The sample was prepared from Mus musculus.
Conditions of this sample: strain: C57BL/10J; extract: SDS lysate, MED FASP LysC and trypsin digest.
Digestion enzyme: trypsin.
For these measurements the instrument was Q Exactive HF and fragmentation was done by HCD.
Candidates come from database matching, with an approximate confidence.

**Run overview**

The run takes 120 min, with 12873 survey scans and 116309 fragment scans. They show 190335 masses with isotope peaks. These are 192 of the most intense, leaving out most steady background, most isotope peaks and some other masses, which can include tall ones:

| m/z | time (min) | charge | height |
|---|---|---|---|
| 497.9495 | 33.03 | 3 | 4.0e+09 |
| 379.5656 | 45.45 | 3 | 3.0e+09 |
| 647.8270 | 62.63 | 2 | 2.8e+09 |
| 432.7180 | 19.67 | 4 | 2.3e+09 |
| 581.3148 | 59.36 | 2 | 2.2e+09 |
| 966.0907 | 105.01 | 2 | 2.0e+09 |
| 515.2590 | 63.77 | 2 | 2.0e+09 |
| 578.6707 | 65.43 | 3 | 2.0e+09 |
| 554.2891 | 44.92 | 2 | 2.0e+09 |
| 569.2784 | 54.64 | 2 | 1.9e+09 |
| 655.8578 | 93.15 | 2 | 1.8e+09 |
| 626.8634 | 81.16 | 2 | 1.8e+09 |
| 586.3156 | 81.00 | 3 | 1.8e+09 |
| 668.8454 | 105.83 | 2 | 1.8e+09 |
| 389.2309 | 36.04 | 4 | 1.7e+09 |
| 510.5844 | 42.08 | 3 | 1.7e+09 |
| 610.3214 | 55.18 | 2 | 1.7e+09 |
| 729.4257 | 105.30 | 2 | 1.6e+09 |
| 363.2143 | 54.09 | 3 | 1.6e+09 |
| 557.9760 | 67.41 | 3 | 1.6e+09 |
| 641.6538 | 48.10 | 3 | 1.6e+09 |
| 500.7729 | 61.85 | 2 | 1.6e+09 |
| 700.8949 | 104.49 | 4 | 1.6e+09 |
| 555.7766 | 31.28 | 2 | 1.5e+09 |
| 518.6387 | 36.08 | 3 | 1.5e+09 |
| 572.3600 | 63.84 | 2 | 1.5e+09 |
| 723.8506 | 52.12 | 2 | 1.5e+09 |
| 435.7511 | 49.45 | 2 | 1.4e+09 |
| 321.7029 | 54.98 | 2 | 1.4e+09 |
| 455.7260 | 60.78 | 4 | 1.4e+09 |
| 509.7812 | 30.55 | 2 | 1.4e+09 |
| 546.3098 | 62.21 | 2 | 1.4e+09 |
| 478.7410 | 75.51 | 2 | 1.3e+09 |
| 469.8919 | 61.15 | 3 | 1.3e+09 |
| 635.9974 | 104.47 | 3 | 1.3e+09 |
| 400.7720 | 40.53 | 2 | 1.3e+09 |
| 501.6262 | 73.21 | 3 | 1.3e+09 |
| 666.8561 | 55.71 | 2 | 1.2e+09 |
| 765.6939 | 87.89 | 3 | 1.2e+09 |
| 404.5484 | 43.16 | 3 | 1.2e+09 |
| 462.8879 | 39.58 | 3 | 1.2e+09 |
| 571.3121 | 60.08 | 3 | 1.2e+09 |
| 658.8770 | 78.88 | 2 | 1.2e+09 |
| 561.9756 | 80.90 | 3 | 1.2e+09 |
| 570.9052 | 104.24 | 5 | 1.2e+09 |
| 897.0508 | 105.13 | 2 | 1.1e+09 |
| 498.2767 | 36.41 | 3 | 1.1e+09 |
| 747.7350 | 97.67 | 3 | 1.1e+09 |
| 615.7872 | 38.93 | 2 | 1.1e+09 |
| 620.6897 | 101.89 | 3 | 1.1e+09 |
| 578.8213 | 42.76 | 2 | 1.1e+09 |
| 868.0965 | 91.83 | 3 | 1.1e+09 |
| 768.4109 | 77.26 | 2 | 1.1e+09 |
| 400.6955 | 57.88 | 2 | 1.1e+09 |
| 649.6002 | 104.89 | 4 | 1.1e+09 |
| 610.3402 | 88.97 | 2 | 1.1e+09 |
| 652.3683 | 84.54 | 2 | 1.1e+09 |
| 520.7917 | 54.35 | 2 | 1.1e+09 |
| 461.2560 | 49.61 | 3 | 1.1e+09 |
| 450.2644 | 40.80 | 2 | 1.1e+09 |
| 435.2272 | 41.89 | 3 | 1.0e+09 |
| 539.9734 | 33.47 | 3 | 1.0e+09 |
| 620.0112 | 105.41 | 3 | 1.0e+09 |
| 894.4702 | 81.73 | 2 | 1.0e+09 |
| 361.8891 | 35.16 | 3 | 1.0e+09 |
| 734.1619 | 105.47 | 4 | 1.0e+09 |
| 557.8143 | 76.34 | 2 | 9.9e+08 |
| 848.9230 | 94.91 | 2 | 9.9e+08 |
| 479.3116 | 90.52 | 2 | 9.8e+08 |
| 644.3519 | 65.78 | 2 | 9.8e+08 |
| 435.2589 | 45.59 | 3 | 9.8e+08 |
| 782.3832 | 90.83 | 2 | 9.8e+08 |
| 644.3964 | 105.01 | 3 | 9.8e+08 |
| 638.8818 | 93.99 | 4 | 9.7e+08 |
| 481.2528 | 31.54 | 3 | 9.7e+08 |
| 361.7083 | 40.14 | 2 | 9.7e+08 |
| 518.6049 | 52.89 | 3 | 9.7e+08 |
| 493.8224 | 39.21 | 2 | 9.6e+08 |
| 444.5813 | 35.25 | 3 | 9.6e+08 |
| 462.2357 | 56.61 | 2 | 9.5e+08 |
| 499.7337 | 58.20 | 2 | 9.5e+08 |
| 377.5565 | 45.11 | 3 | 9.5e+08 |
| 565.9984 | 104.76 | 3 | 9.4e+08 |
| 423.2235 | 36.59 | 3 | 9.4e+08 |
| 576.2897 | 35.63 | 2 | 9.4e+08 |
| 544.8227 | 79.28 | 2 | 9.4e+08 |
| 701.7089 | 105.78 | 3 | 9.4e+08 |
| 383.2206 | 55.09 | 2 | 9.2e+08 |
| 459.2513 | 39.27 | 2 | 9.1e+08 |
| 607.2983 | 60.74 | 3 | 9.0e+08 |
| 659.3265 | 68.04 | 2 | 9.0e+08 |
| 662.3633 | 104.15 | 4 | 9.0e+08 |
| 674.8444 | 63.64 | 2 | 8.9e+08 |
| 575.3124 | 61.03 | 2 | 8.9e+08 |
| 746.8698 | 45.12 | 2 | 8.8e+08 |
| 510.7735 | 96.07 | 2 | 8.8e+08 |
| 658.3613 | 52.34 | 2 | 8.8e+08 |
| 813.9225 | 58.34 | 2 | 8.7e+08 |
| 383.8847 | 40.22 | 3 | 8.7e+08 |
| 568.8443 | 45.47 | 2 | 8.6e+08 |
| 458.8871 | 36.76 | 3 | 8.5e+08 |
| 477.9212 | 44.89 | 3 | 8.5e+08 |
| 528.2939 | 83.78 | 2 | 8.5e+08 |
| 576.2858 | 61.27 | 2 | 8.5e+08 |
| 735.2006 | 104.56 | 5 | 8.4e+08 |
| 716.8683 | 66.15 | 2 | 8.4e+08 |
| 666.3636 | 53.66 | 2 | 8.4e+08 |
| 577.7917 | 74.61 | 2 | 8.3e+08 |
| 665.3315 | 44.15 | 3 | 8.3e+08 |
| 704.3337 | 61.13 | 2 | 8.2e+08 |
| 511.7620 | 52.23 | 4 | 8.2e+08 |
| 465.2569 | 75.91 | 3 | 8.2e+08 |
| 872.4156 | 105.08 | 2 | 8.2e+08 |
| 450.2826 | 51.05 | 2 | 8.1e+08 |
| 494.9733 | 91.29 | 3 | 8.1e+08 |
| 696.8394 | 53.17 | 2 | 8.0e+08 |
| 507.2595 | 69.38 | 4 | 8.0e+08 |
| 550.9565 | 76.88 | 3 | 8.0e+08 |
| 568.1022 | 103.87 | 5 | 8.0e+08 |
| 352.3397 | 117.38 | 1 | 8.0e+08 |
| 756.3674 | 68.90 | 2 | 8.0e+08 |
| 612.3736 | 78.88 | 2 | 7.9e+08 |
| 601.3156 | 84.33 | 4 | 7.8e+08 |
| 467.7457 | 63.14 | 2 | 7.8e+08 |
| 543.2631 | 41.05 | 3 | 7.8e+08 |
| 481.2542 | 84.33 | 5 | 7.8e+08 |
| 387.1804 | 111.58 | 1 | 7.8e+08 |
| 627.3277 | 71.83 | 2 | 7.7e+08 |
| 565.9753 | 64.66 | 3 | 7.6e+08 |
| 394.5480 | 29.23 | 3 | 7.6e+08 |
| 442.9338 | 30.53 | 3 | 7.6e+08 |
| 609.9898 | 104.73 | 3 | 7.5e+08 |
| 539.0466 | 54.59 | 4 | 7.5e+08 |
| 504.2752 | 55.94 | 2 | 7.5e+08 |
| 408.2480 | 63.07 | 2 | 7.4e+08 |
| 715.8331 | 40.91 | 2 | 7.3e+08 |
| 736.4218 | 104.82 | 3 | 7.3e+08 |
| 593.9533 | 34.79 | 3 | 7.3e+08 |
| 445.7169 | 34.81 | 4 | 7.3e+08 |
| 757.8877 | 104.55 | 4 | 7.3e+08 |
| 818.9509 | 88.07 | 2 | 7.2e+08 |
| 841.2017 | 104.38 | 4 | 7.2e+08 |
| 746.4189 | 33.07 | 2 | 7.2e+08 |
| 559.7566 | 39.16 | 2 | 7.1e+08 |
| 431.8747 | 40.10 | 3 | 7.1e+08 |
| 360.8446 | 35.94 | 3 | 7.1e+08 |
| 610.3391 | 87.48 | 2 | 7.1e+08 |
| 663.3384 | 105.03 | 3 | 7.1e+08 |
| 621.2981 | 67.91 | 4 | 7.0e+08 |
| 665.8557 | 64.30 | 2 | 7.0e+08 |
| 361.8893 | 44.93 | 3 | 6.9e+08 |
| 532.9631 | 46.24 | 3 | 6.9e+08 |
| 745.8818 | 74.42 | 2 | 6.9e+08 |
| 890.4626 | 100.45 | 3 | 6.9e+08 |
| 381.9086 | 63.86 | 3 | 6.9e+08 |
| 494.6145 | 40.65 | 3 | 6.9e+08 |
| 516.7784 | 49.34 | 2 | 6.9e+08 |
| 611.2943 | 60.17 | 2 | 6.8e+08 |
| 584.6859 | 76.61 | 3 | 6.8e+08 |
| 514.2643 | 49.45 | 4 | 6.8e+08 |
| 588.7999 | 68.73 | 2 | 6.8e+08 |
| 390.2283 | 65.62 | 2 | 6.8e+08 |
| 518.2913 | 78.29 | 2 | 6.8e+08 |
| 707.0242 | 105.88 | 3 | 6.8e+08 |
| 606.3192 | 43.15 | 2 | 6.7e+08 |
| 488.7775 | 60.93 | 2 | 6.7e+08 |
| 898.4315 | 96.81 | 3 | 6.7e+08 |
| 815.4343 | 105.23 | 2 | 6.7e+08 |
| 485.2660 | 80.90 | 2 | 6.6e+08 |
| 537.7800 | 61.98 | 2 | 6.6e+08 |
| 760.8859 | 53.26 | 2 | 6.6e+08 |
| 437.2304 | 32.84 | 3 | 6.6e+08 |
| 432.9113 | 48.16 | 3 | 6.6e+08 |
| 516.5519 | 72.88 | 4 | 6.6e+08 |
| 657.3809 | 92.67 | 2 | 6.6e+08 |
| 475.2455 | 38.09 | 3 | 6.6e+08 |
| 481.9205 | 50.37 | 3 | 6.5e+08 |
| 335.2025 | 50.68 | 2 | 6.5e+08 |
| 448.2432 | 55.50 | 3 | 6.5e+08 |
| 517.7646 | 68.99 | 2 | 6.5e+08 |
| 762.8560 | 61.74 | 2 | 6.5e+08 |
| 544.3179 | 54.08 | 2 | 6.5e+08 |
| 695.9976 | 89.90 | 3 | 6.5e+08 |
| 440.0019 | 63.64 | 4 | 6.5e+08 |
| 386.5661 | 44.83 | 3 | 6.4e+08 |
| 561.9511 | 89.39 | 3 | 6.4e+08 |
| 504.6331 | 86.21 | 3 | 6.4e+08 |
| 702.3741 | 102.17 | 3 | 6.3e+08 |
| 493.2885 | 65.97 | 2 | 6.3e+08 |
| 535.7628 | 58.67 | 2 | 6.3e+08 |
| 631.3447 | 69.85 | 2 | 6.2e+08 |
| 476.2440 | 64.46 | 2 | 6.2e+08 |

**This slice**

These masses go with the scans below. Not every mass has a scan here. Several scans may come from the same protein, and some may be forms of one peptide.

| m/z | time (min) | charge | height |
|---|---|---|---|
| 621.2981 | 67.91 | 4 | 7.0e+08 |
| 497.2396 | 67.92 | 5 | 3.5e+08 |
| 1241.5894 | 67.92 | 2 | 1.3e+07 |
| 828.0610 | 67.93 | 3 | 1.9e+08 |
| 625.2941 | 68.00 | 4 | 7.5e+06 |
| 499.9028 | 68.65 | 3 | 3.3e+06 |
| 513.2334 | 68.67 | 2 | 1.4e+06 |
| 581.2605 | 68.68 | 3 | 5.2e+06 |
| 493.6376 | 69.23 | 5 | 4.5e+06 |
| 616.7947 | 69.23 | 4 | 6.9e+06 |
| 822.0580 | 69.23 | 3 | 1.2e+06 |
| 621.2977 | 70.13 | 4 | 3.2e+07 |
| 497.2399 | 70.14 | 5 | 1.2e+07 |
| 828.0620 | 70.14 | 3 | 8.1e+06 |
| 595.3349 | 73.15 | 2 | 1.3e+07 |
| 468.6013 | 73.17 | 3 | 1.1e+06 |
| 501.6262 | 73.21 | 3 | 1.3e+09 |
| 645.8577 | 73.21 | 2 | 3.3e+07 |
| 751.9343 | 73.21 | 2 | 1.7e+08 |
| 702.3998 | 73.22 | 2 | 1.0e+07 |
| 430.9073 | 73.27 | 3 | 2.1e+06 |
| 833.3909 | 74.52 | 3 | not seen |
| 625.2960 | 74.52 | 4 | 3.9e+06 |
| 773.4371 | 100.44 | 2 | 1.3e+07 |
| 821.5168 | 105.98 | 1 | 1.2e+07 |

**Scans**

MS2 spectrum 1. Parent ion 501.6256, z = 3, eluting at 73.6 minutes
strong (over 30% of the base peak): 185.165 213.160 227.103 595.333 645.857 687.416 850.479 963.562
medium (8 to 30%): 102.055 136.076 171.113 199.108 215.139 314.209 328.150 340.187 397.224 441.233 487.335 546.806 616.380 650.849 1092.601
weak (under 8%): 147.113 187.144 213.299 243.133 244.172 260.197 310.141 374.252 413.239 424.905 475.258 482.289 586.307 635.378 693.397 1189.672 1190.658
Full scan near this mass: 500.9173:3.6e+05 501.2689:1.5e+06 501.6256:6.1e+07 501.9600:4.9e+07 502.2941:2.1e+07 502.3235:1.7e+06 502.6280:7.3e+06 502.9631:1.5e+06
Possible peptides: {"VLTPELYAELRAK": "99%"}
Source protein: Creatine kinase B-type (Ckb, Q04447)
Labelled peaks:
147.113,y1
374.252,y3
487.335,y4
244.172,y4 2+
616.380,y5
687.416,y6
850.479,y7
963.562,y8
482.289,y8 2+
1092.601,y9
546.806,y9 2+
1189.672,y10
595.333,y10 2+
397.224,y10 3+
645.857,y11 2+
213.160,b2
314.209,b3
693.397,y12-H2O 2+
635.378,b6-H2O
185.165,a2
171.113,TP-CO internal
187.144,LT-CO internal
199.108,TP internal
215.139,LT internal
227.103,PE internal
243.133,EL internal
310.141,TPE-H2O internal
328.150,TPE internal
340.187,PEL internal
441.233,LTPE internal
102.055,imm E
136.076,imm Y

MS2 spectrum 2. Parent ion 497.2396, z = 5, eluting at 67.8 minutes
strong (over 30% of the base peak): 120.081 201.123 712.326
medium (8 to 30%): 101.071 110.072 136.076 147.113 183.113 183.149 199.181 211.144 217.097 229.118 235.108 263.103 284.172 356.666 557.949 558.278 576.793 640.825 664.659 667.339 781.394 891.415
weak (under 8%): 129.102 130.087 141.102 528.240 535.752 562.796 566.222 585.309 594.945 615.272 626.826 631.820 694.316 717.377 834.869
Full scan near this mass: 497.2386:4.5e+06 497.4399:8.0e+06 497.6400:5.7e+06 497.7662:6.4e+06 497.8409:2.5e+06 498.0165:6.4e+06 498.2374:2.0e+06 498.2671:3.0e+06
Possible peptides: {"DLFDPIIEERHGGYQPSDEHK": "90%"}
Source protein: Creatine kinase B-type (Ckb, Q04447)
Labelled peaks:
147.113,y1
284.172,y2
528.240,y4
615.272,y5
712.326,y6
356.666,y6 2+
834.869,y14 2+
891.415,y15 2+
664.659,y17 3+
229.118,b2
129.102,y1-H2O
130.087,y1-NH3
694.316,y6-H2O
201.123,a2
183.149,PI-CO internal
211.144,PI internal
235.108,FD-CO internal
263.103,FD internal
566.222,PSDEH internal
101.071,imm Q
110.072,imm H
120.081,imm F
136.076,imm Y

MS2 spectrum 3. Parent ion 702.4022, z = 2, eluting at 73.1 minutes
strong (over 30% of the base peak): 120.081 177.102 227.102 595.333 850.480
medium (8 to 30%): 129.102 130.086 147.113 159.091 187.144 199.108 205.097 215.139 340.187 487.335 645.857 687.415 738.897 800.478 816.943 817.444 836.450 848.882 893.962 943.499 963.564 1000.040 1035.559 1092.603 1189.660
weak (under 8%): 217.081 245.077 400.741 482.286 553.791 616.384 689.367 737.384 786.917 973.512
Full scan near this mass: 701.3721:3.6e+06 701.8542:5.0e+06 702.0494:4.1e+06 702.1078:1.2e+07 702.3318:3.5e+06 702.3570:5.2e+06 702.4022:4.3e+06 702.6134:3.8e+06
Against scan 1, the neutral mass is about 99.07 Da lighter. The two peak together, so the shorter may have broken off the longer in the ion source. The peaks in common include that scan's y6, y7, y8, y8 2+, y9, y10, y10 2+ and y11 2+. Moved by the same mass: that scan's b3 to 215.139 (b2 here).
Possible peptides: {"LTPELYAELRAK": "99%"}
Source protein: Creatine kinase B-type (Ckb, Q04447)
Labelled peaks:
147.113,y1
487.335,y4
616.384,y5
687.415,y6
850.480,y7
963.564,y8
482.286,y8 2+
1092.603,y9
1189.660,y10
595.333,y10 2+
645.857,y11 2+
215.139,b2
129.102,y1-H2O
130.086,y1-NH3
187.144,a2
199.108,TP internal
227.102,PE internal
340.187,PEL internal

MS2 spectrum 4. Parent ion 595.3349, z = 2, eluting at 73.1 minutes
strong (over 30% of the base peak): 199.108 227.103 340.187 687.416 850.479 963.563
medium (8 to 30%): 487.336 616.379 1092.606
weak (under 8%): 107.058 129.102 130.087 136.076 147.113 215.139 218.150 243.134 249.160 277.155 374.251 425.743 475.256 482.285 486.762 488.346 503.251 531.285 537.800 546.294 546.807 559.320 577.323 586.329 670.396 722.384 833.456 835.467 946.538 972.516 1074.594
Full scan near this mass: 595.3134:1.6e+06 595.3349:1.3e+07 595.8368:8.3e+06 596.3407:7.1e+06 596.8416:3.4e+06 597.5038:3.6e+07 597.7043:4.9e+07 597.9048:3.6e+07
Relative to scan 3, the neutral mass is about 214.13 Da lighter. Shared peaks include scan 3's y1, y4, y5, y6, y7, y8, y8 2+ and y9.
Possible peptides: {"PELYAELRAK": "99%"}
Source protein: Creatine kinase B-type (Ckb, Q04447)
Labelled peaks:
147.113,y1
218.150,y2
374.251,y3
487.336,y4
616.379,y5
687.416,y6
850.479,y7
425.743,y7 2+
963.563,y8
482.285,y8 2+
1092.606,y9
546.807,y9 2+
227.103,b2
340.187,b3
503.251,b4
972.516,b8
486.762,b8 2+
129.102,y1-H2O
130.087,y1-NH3
670.396,y6-NH3
833.456,y7-NH3
946.538,y8-NH3
1074.594,y9-H2O
537.800,y9-H2O 2+
199.108,a2
475.256,a4
586.329,p-H2O 2+
215.139,EL-CO internal
243.134,EL internal
249.160,LY-CO internal
277.155,LY internal
136.076,imm Y

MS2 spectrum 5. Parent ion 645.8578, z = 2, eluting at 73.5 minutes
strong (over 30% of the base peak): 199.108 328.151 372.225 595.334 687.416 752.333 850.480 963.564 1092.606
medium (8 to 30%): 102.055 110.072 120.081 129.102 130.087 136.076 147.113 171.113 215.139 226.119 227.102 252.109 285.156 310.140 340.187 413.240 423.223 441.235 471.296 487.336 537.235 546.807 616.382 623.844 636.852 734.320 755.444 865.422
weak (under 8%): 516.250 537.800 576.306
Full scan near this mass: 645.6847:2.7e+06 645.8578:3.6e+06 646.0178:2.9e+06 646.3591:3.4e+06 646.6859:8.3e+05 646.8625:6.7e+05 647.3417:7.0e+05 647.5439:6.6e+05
Against scan 4, this peptide measures about 101.05 Da heavier. Recurring here: that scan's y1, y4, y5, y6, y7, y8, y9 and y9 2+. Moved by the same mass: scan 4's b2 to 328.151 (b3 here), b3 to 441.235 (b4 here).
Possible peptides: {"TPELYAELRAK": "99%"}
Source protein: Creatine kinase B-type (Ckb, Q04447)
Labelled peaks:
147.113,y1
487.336,y4
616.382,y5
687.416,y6
850.480,y7
963.564,y8
1092.606,y9
546.807,y9 2+
595.334,y10 2+
199.108,b2
328.151,b3
441.235,b4
129.102,y1-H2O
130.087,y1-NH3
537.800,y9-H2O 2+
310.140,b3-H2O
423.223,b4-H2O
171.113,a2
413.240,a4
636.852,p-H2O 2+
227.102,PE internal
340.187,PEL internal
102.055,imm E
136.076,imm Y

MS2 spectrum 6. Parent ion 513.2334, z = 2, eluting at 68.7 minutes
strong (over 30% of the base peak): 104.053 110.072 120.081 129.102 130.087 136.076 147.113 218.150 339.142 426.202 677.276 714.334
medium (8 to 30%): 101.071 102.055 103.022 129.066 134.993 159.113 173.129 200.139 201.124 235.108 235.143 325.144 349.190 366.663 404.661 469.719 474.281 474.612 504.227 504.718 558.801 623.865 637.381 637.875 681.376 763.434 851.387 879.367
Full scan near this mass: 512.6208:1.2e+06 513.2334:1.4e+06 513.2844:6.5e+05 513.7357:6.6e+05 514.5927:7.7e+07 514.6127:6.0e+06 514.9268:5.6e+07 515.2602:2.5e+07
Possible peptides: {"SSHNNHMAK": "99%"}
Source protein: Creatine kinase B-type (Ckb, Q04447)
Labelled peaks:
147.113,y1
218.150,y2
349.190,y3
714.334,y6
851.387,y7
426.202,y7 2+
469.719,y8 2+
677.276,b6
339.142,b6 2+
404.661,b7 2+
129.102,y1-H2O
130.087,y1-NH3
200.139,y2-H2O
201.124,y2-NH3
504.227,p-H2O 2+
504.718,p-NH3 2+
104.053,imm M
110.072,imm H

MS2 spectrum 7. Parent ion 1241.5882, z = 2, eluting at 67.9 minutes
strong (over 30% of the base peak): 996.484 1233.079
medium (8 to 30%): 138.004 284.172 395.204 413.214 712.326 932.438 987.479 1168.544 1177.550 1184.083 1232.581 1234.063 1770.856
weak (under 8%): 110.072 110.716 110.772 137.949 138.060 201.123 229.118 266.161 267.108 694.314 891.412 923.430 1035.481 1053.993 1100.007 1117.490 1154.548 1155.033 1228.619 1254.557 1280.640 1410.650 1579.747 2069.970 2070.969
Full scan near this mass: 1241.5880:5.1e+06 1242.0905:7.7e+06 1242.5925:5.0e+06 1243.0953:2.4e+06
The same neutral mass as scan 2, at another charge and at about the same time. Shared peaks include that scan's b2, y2, y6 and y15 2+.
Possible peptides: {"DLFDPIIEERHGGYQPSDEHK": "99%"}
Source protein: Creatine kinase B-type (Ckb, Q04447)
Labelled peaks:
284.172,y2
413.214,y3
712.326,y6
1117.490,y10
1254.557,y11
1410.650,y12
891.412,y15 2+
996.484,y17 2+
1053.993,y18 2+
1184.083,y20 2+
229.118,b2
1228.619,b10
1770.856,b15
2069.970,b18
1035.481,b18 2+
1100.007,b19 2+
1168.544,b20 2+
266.161,y2-H2O
395.204,y3-H2O
694.314,y6-H2O
987.479,y17-H2O 2+
201.123,a2
1232.581,p-H2O 2+
1233.079,p-NH3 2+
267.108,EH internal
110.072,imm H
2070.969,b18 isotope

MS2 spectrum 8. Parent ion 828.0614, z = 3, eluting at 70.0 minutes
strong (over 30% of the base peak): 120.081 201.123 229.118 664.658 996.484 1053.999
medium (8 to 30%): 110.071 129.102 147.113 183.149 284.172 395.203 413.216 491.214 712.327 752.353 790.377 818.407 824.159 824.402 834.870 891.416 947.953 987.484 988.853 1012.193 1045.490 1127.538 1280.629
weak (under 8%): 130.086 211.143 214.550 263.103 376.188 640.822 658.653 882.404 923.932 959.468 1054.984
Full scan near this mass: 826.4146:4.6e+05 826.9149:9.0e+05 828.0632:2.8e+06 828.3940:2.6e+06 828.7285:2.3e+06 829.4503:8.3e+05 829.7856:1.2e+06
The same neutral mass as scan 7, in a different charge state, but 2 min later. Recurring here: that scan's b2, y2, y3, y6, y15 2+, y17 2+ and y18 2+.
Possible peptides: {"DLFDPIIEERHGGYQPSDEHK": "99%"}
Source protein: Creatine kinase B-type (Ckb, Q04447)
Labelled peaks:
147.113,y1
284.172,y2
413.216,y3
712.327,y6
834.870,y14 2+
891.416,y15 2+
947.953,y16 2+
996.484,y17 2+
1053.999,y18 2+
1127.538,y19 2+
229.118,b2
376.188,b3
491.214,b4
129.102,y1-H2O
130.086,y1-NH3
395.203,y3-H2O
882.404,y15-H2O 2+
987.484,y17-H2O 2+
1045.490,y18-NH3 2+
201.123,a2
183.149,PI-CO internal
211.143,PI internal
263.103,FD internal
110.071,imm H
120.081,imm F

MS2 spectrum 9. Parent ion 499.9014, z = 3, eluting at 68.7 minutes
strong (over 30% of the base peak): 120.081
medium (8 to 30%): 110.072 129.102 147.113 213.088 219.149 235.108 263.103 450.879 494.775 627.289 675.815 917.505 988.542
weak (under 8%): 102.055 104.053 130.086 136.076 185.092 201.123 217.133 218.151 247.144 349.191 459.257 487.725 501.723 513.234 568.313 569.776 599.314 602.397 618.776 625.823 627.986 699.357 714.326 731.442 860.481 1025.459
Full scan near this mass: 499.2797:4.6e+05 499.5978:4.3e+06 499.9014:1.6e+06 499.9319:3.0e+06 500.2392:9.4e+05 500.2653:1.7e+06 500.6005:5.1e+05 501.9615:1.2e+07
Compared with scan 6, this peptide measures about 472.23 Da heavier. The two peak together, so the shorter may have broken off the longer in the ion source. Shared peaks include that scan's y1, y2 and y3.
Possible peptides: {"FPDLSSHNNHMAK": "99%"}
Source protein: Creatine kinase B-type (Ckb, Q04447)
Labelled peaks:
147.113,y1
218.151,y2
349.191,y3
1025.459,y9
513.234,y9 2+
569.776,y10 2+
627.289,y11 2+
675.815,y12 2+
450.879,y12 3+
129.102,y1-H2O
130.086,y1-NH3
201.123,y2-NH3
618.776,y11-NH3 2+
217.133,a2
185.092,PD-CO internal
213.088,PD internal
104.053,imm M
110.072,imm H
120.081,imm F

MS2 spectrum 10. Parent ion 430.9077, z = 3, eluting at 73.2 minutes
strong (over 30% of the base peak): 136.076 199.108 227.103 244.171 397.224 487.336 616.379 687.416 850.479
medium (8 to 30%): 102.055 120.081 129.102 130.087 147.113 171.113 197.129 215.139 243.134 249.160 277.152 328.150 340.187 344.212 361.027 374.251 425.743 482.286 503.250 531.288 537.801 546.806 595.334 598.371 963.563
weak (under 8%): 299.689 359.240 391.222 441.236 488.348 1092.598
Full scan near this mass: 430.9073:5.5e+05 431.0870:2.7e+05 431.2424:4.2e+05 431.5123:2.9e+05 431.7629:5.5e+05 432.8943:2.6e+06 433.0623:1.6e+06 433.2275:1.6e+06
The same neutral mass as scan 5, in a different charge state and at about the same time. The peaks in common include scan 5's y4, y5, y6, y7, y8, y9, y9 2+ and y10 2+.
Possible peptides: {"TPELYAELRAK": "99%"}
Source protein: Creatine kinase B-type (Ckb, Q04447)
Labelled peaks:
147.113,y1
374.251,y3
487.336,y4
244.171,y4 2+
616.379,y5
687.416,y6
344.212,y6 2+
850.479,y7
425.743,y7 2+
963.563,y8
482.286,y8 2+
1092.598,y9
546.806,y9 2+
595.334,y10 2+
397.224,y10 3+
199.108,b2
328.150,b3
441.236,b4
129.102,y1-H2O
130.087,y1-NH3
598.371,y5-H2O
299.689,y5-H2O 2+
537.801,y9-H2O 2+
171.113,a2
215.139,EL-CO internal
227.103,PE internal
243.134,EL internal
249.160,LY-CO internal
277.152,LY internal
340.187,PEL internal
503.250,PELY internal
102.055,imm E
136.076,imm Y

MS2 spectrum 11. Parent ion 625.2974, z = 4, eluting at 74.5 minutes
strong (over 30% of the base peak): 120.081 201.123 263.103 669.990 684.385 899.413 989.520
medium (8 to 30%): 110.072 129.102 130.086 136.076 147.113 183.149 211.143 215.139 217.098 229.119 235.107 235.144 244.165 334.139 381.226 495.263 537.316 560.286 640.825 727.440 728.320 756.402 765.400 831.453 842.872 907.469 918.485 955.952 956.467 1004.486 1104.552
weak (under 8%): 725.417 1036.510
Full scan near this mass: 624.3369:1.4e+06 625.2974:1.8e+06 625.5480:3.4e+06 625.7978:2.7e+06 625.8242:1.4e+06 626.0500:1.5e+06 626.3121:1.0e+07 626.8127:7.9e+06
Possible peptides: {"DLFDPIIEERHGGYQPSDEH(+15.99)K": "20%", "DLFDPIIEERHGGYQP(+15.99)SDEHK": "20%"}
Source protein: Creatine kinase B-type (Ckb, Q04447), if the peptide is right
Labelled peaks for the first candidate:
147.113,y1
728.320,y6
842.872,y14 2+
899.413,y15 2+
955.952,y16 2+
1004.486,y17 2+
669.990,y17 3+
229.119,b2
129.102,y1-H2O
130.086,y1-NH3
201.123,a2
183.149,PI-CO internal
211.143,PI internal
235.107,FD-CO internal
263.103,FD internal
110.072,imm H
120.081,imm F
136.076,imm Y

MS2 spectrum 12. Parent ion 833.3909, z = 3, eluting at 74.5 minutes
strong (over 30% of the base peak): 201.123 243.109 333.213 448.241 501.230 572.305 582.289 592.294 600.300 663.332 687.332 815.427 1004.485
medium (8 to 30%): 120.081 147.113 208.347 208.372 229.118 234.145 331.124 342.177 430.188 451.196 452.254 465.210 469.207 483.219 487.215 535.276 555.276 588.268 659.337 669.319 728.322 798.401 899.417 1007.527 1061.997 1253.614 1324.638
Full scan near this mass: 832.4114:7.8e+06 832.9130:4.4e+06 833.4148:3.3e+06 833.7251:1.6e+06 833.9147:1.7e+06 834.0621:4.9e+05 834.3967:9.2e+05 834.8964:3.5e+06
Possible peptides: {"DLFDPIIEERHGGYQPSDEH(+15.99)K": "20%", "DLFDPIIEERHGGYQP(+15.99)SDEHK": "20%"}
Source protein: Creatine kinase B-type (Ckb, Q04447), if the peptide is right
Labelled peaks for the first candidate:
147.113,y1
728.322,y6
899.417,y15 2+
1004.485,y17 2+
1061.997,y18 2+
229.118,b2
588.268,b5
201.123,a2
120.081,imm F

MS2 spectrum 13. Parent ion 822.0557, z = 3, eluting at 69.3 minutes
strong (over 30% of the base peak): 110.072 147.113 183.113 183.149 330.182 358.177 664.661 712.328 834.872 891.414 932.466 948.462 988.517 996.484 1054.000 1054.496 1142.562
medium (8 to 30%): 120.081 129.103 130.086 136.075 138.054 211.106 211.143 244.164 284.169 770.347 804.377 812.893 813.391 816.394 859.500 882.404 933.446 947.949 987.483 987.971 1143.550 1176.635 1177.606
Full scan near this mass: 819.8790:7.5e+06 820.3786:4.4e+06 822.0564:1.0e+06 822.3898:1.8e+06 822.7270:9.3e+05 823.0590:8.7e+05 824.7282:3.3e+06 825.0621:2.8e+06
Compared with scan 2, the neutral mass is about 18.02 Da lighter. Recurring here: scan 2's y1, y2, y6, y14 2+ and y15 2+. Moved by the same mass: scan 2's b2 to 211.106.
Possible peptides: {"D(-18.01)LFDPIIEERHGGYQPSDEHK": "90%"}
Source protein: Creatine kinase B-type (Ckb, Q04447)
Labelled peaks:
147.113,y1
284.169,y2
712.328,y6
770.347,y13 2+
834.872,y14 2+
891.414,y15 2+
947.949,y16 2+
996.484,y17 2+
1054.000,y18 2+
211.106,b2
358.177,b3
1054.496,b9
812.893,b14 2+
129.103,y1-H2O
130.086,y1-NH3
882.404,y15-H2O 2+
987.483,y17-H2O 2+
987.971,y17-NH3 2+
804.377,b14-NH3 2+
183.113,a2
330.182,a3
816.394,p-NH3 3+
183.149,PI-CO internal
211.143,PI internal
110.072,imm H
120.081,imm F
136.075,imm Y
813.391,b14 2+ isotope

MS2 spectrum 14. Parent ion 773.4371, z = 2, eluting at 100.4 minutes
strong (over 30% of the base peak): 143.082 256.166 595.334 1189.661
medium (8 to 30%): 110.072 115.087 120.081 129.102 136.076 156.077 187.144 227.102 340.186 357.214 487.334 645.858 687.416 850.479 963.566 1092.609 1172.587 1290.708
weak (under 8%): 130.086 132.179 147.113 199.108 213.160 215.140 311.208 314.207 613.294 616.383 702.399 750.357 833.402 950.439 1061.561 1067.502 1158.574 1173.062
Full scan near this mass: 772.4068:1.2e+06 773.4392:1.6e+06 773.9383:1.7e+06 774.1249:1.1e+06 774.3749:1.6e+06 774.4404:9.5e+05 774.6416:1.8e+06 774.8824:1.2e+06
Against scan 1, the neutral mass is about 43.00 Da heavier. Shared peaks include that scan's y5, y6, y7, y8, y9, y10, y10 2+ and y11 2+. Shifted by that mass: scan 1's b2 to 256.166, b3 to 357.214.
Possible peptides: {"(+43.01)-VLTPELYAELRAK": "85%"}
Source protein: Creatine kinase B-type (Ckb, Q04447)
Labelled peaks:
147.113,y1
487.334,y4
616.383,y5
687.416,y6
850.479,y7
963.566,y8
1092.609,y9
1189.661,y10
595.334,y10 2+
1290.708,y11
645.858,y11 2+
702.399,y12 2+
143.082,b1
256.166,b2
357.214,b3
129.102,y1-H2O
130.086,y1-NH3
115.087,a1
187.144,LT-CO internal
199.108,TP internal
215.140,LT internal
227.102,PE internal
340.186,PEL internal
136.076,imm Y

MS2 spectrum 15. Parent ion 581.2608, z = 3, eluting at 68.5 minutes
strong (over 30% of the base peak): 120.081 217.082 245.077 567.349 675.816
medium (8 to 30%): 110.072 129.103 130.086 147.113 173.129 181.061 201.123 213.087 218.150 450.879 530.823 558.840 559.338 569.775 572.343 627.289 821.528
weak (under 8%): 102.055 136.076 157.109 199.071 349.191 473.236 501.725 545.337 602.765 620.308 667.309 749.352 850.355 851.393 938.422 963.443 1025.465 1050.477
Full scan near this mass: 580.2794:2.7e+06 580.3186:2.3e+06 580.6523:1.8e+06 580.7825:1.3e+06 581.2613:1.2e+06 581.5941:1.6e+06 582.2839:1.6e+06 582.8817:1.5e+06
Against scan 9, the neutral mass is about 244.08 Da heavier. The two peak together, so the shorter may have broken off the longer in the ion source. Shared peaks include that scan's y1, y2, y3, y9, y10 2+, y11 2+, y12 2+ and y12 3+.
Possible peptides: {"DEFPDLSSHNNHMAK": "99%"}
Source protein: Creatine kinase B-type (Ckb, Q04447)
Labelled peaks:
147.113,y1
218.150,y2
349.191,y3
851.393,y7
938.422,y8
1025.465,y9
569.775,y10 2+
627.289,y11 2+
675.816,y12 2+
450.879,y12 3+
749.352,y13 2+
245.077,b2
129.103,y1-H2O
130.086,y1-NH3
201.123,y2-NH3
667.309,y12-NH3 2+
217.082,a2
213.087,PD internal
473.236,FPDL internal
102.055,imm E
110.072,imm H
120.081,imm F

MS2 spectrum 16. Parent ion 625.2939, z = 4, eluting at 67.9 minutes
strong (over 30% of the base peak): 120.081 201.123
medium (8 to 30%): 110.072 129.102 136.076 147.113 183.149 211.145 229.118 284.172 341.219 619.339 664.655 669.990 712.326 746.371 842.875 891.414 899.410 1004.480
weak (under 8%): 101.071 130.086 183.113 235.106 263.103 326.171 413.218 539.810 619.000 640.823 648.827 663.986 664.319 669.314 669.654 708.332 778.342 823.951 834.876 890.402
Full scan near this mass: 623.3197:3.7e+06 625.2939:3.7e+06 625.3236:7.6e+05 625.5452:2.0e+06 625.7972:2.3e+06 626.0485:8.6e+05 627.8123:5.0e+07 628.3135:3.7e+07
Compared with scan 8, the neutral mass is about 15.98 Da heavier. The peaks in common include that scan's b2, y1, y2, y3 and y6. Shifted by that mass, divided by the ion's charge: scan 8's y14 2+ to 842.875, y15 2+ to 899.410, y17 2+ to 1004.480.
Possible peptides: {"DLFDPIIEERH(+15.99)GGYQPSDEHK": "55%", "DLFDP(+15.99)IIEERHGGYQPSDEHK": "10%"}
Source protein: Creatine kinase B-type (Ckb, Q04447), if the peptide is right
Labelled peaks for the first candidate:
147.113,y1
284.172,y2
413.218,y3
712.326,y6
778.342,y13 2+
842.875,y14 2+
899.410,y15 2+
1004.480,y17 2+
669.990,y17 3+
708.332,y18 3+
229.118,b2
129.102,y1-H2O
130.086,y1-NH3
890.402,y15-H2O 2+
201.123,a2
183.149,PI-CO internal
211.145,PI internal
235.106,FD-CO internal
263.103,FD internal
326.171,DPI internal
101.071,imm Q
110.072,imm H
120.081,imm F
136.076,imm Y

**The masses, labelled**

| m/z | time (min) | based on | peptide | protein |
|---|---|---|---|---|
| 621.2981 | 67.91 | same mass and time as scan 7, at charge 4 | DLFDPIIEERHGGYQPSDEHK | Ckb |
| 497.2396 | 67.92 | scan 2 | DLFDPIIEERHGGYQPSDEHK | Ckb |
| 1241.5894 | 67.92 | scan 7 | DLFDPIIEERHGGYQPSDEHK | Ckb |
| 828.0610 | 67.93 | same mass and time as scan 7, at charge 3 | DLFDPIIEERHGGYQPSDEHK | Ckb |
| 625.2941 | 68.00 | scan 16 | DLFDPIIEERH(+15.99)GGYQPSDEHK (uncertain) | Ckb, if the peptide is right |
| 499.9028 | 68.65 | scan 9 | FPDLSSHNNHMAK | Ckb |
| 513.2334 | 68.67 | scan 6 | SSHNNHMAK | Ckb |
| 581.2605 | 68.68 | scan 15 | DEFPDLSSHNNHMAK | Ckb |
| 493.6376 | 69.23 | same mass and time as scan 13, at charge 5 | D(-18.01)LFDPIIEERHGGYQPSDEHK | Ckb |
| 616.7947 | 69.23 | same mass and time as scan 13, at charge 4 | D(-18.01)LFDPIIEERHGGYQPSDEHK | Ckb |
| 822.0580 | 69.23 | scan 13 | D(-18.01)LFDPIIEERHGGYQPSDEHK | Ckb |
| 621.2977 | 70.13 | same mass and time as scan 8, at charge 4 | DLFDPIIEERHGGYQPSDEHK | Ckb |
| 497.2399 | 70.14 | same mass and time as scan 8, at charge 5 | DLFDPIIEERHGGYQPSDEHK | Ckb |
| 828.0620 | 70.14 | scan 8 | DLFDPIIEERHGGYQPSDEHK | Ckb |
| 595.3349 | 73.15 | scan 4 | PELYAELRAK | Ckb |
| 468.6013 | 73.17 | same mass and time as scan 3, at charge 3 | LTPELYAELRAK | Ckb |
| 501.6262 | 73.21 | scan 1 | VLTPELYAELRAK | Ckb |
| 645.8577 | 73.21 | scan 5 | TPELYAELRAK | Ckb |
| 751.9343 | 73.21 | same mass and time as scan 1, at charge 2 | VLTPELYAELRAK | Ckb |
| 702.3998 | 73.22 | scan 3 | LTPELYAELRAK | Ckb |
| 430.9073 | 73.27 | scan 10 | TPELYAELRAK | Ckb |
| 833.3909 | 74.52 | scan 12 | DLFDPIIEERHGGYQPSDEH(+15.99)K (only a guess) | Ckb, if the peptide is right |
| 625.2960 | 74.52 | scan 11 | DLFDPIIEERHGGYQPSDEH(+15.99)K (only a guess) | Ckb, if the peptide is right |
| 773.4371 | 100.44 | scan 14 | (+43.01)-VLTPELYAELRAK | Ckb |
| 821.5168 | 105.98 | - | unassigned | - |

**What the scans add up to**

- Scans 1, 2, 3, 4, 5, 6, 7, 8, 9, 10, 13, 14 and 15: 8 peptides of Creatine kinase B-type (Ckb, Q04447). These scans cover residues 18-45 and 87-107 of its 381 residues. Scans 11, 12 and 16 may belong here too.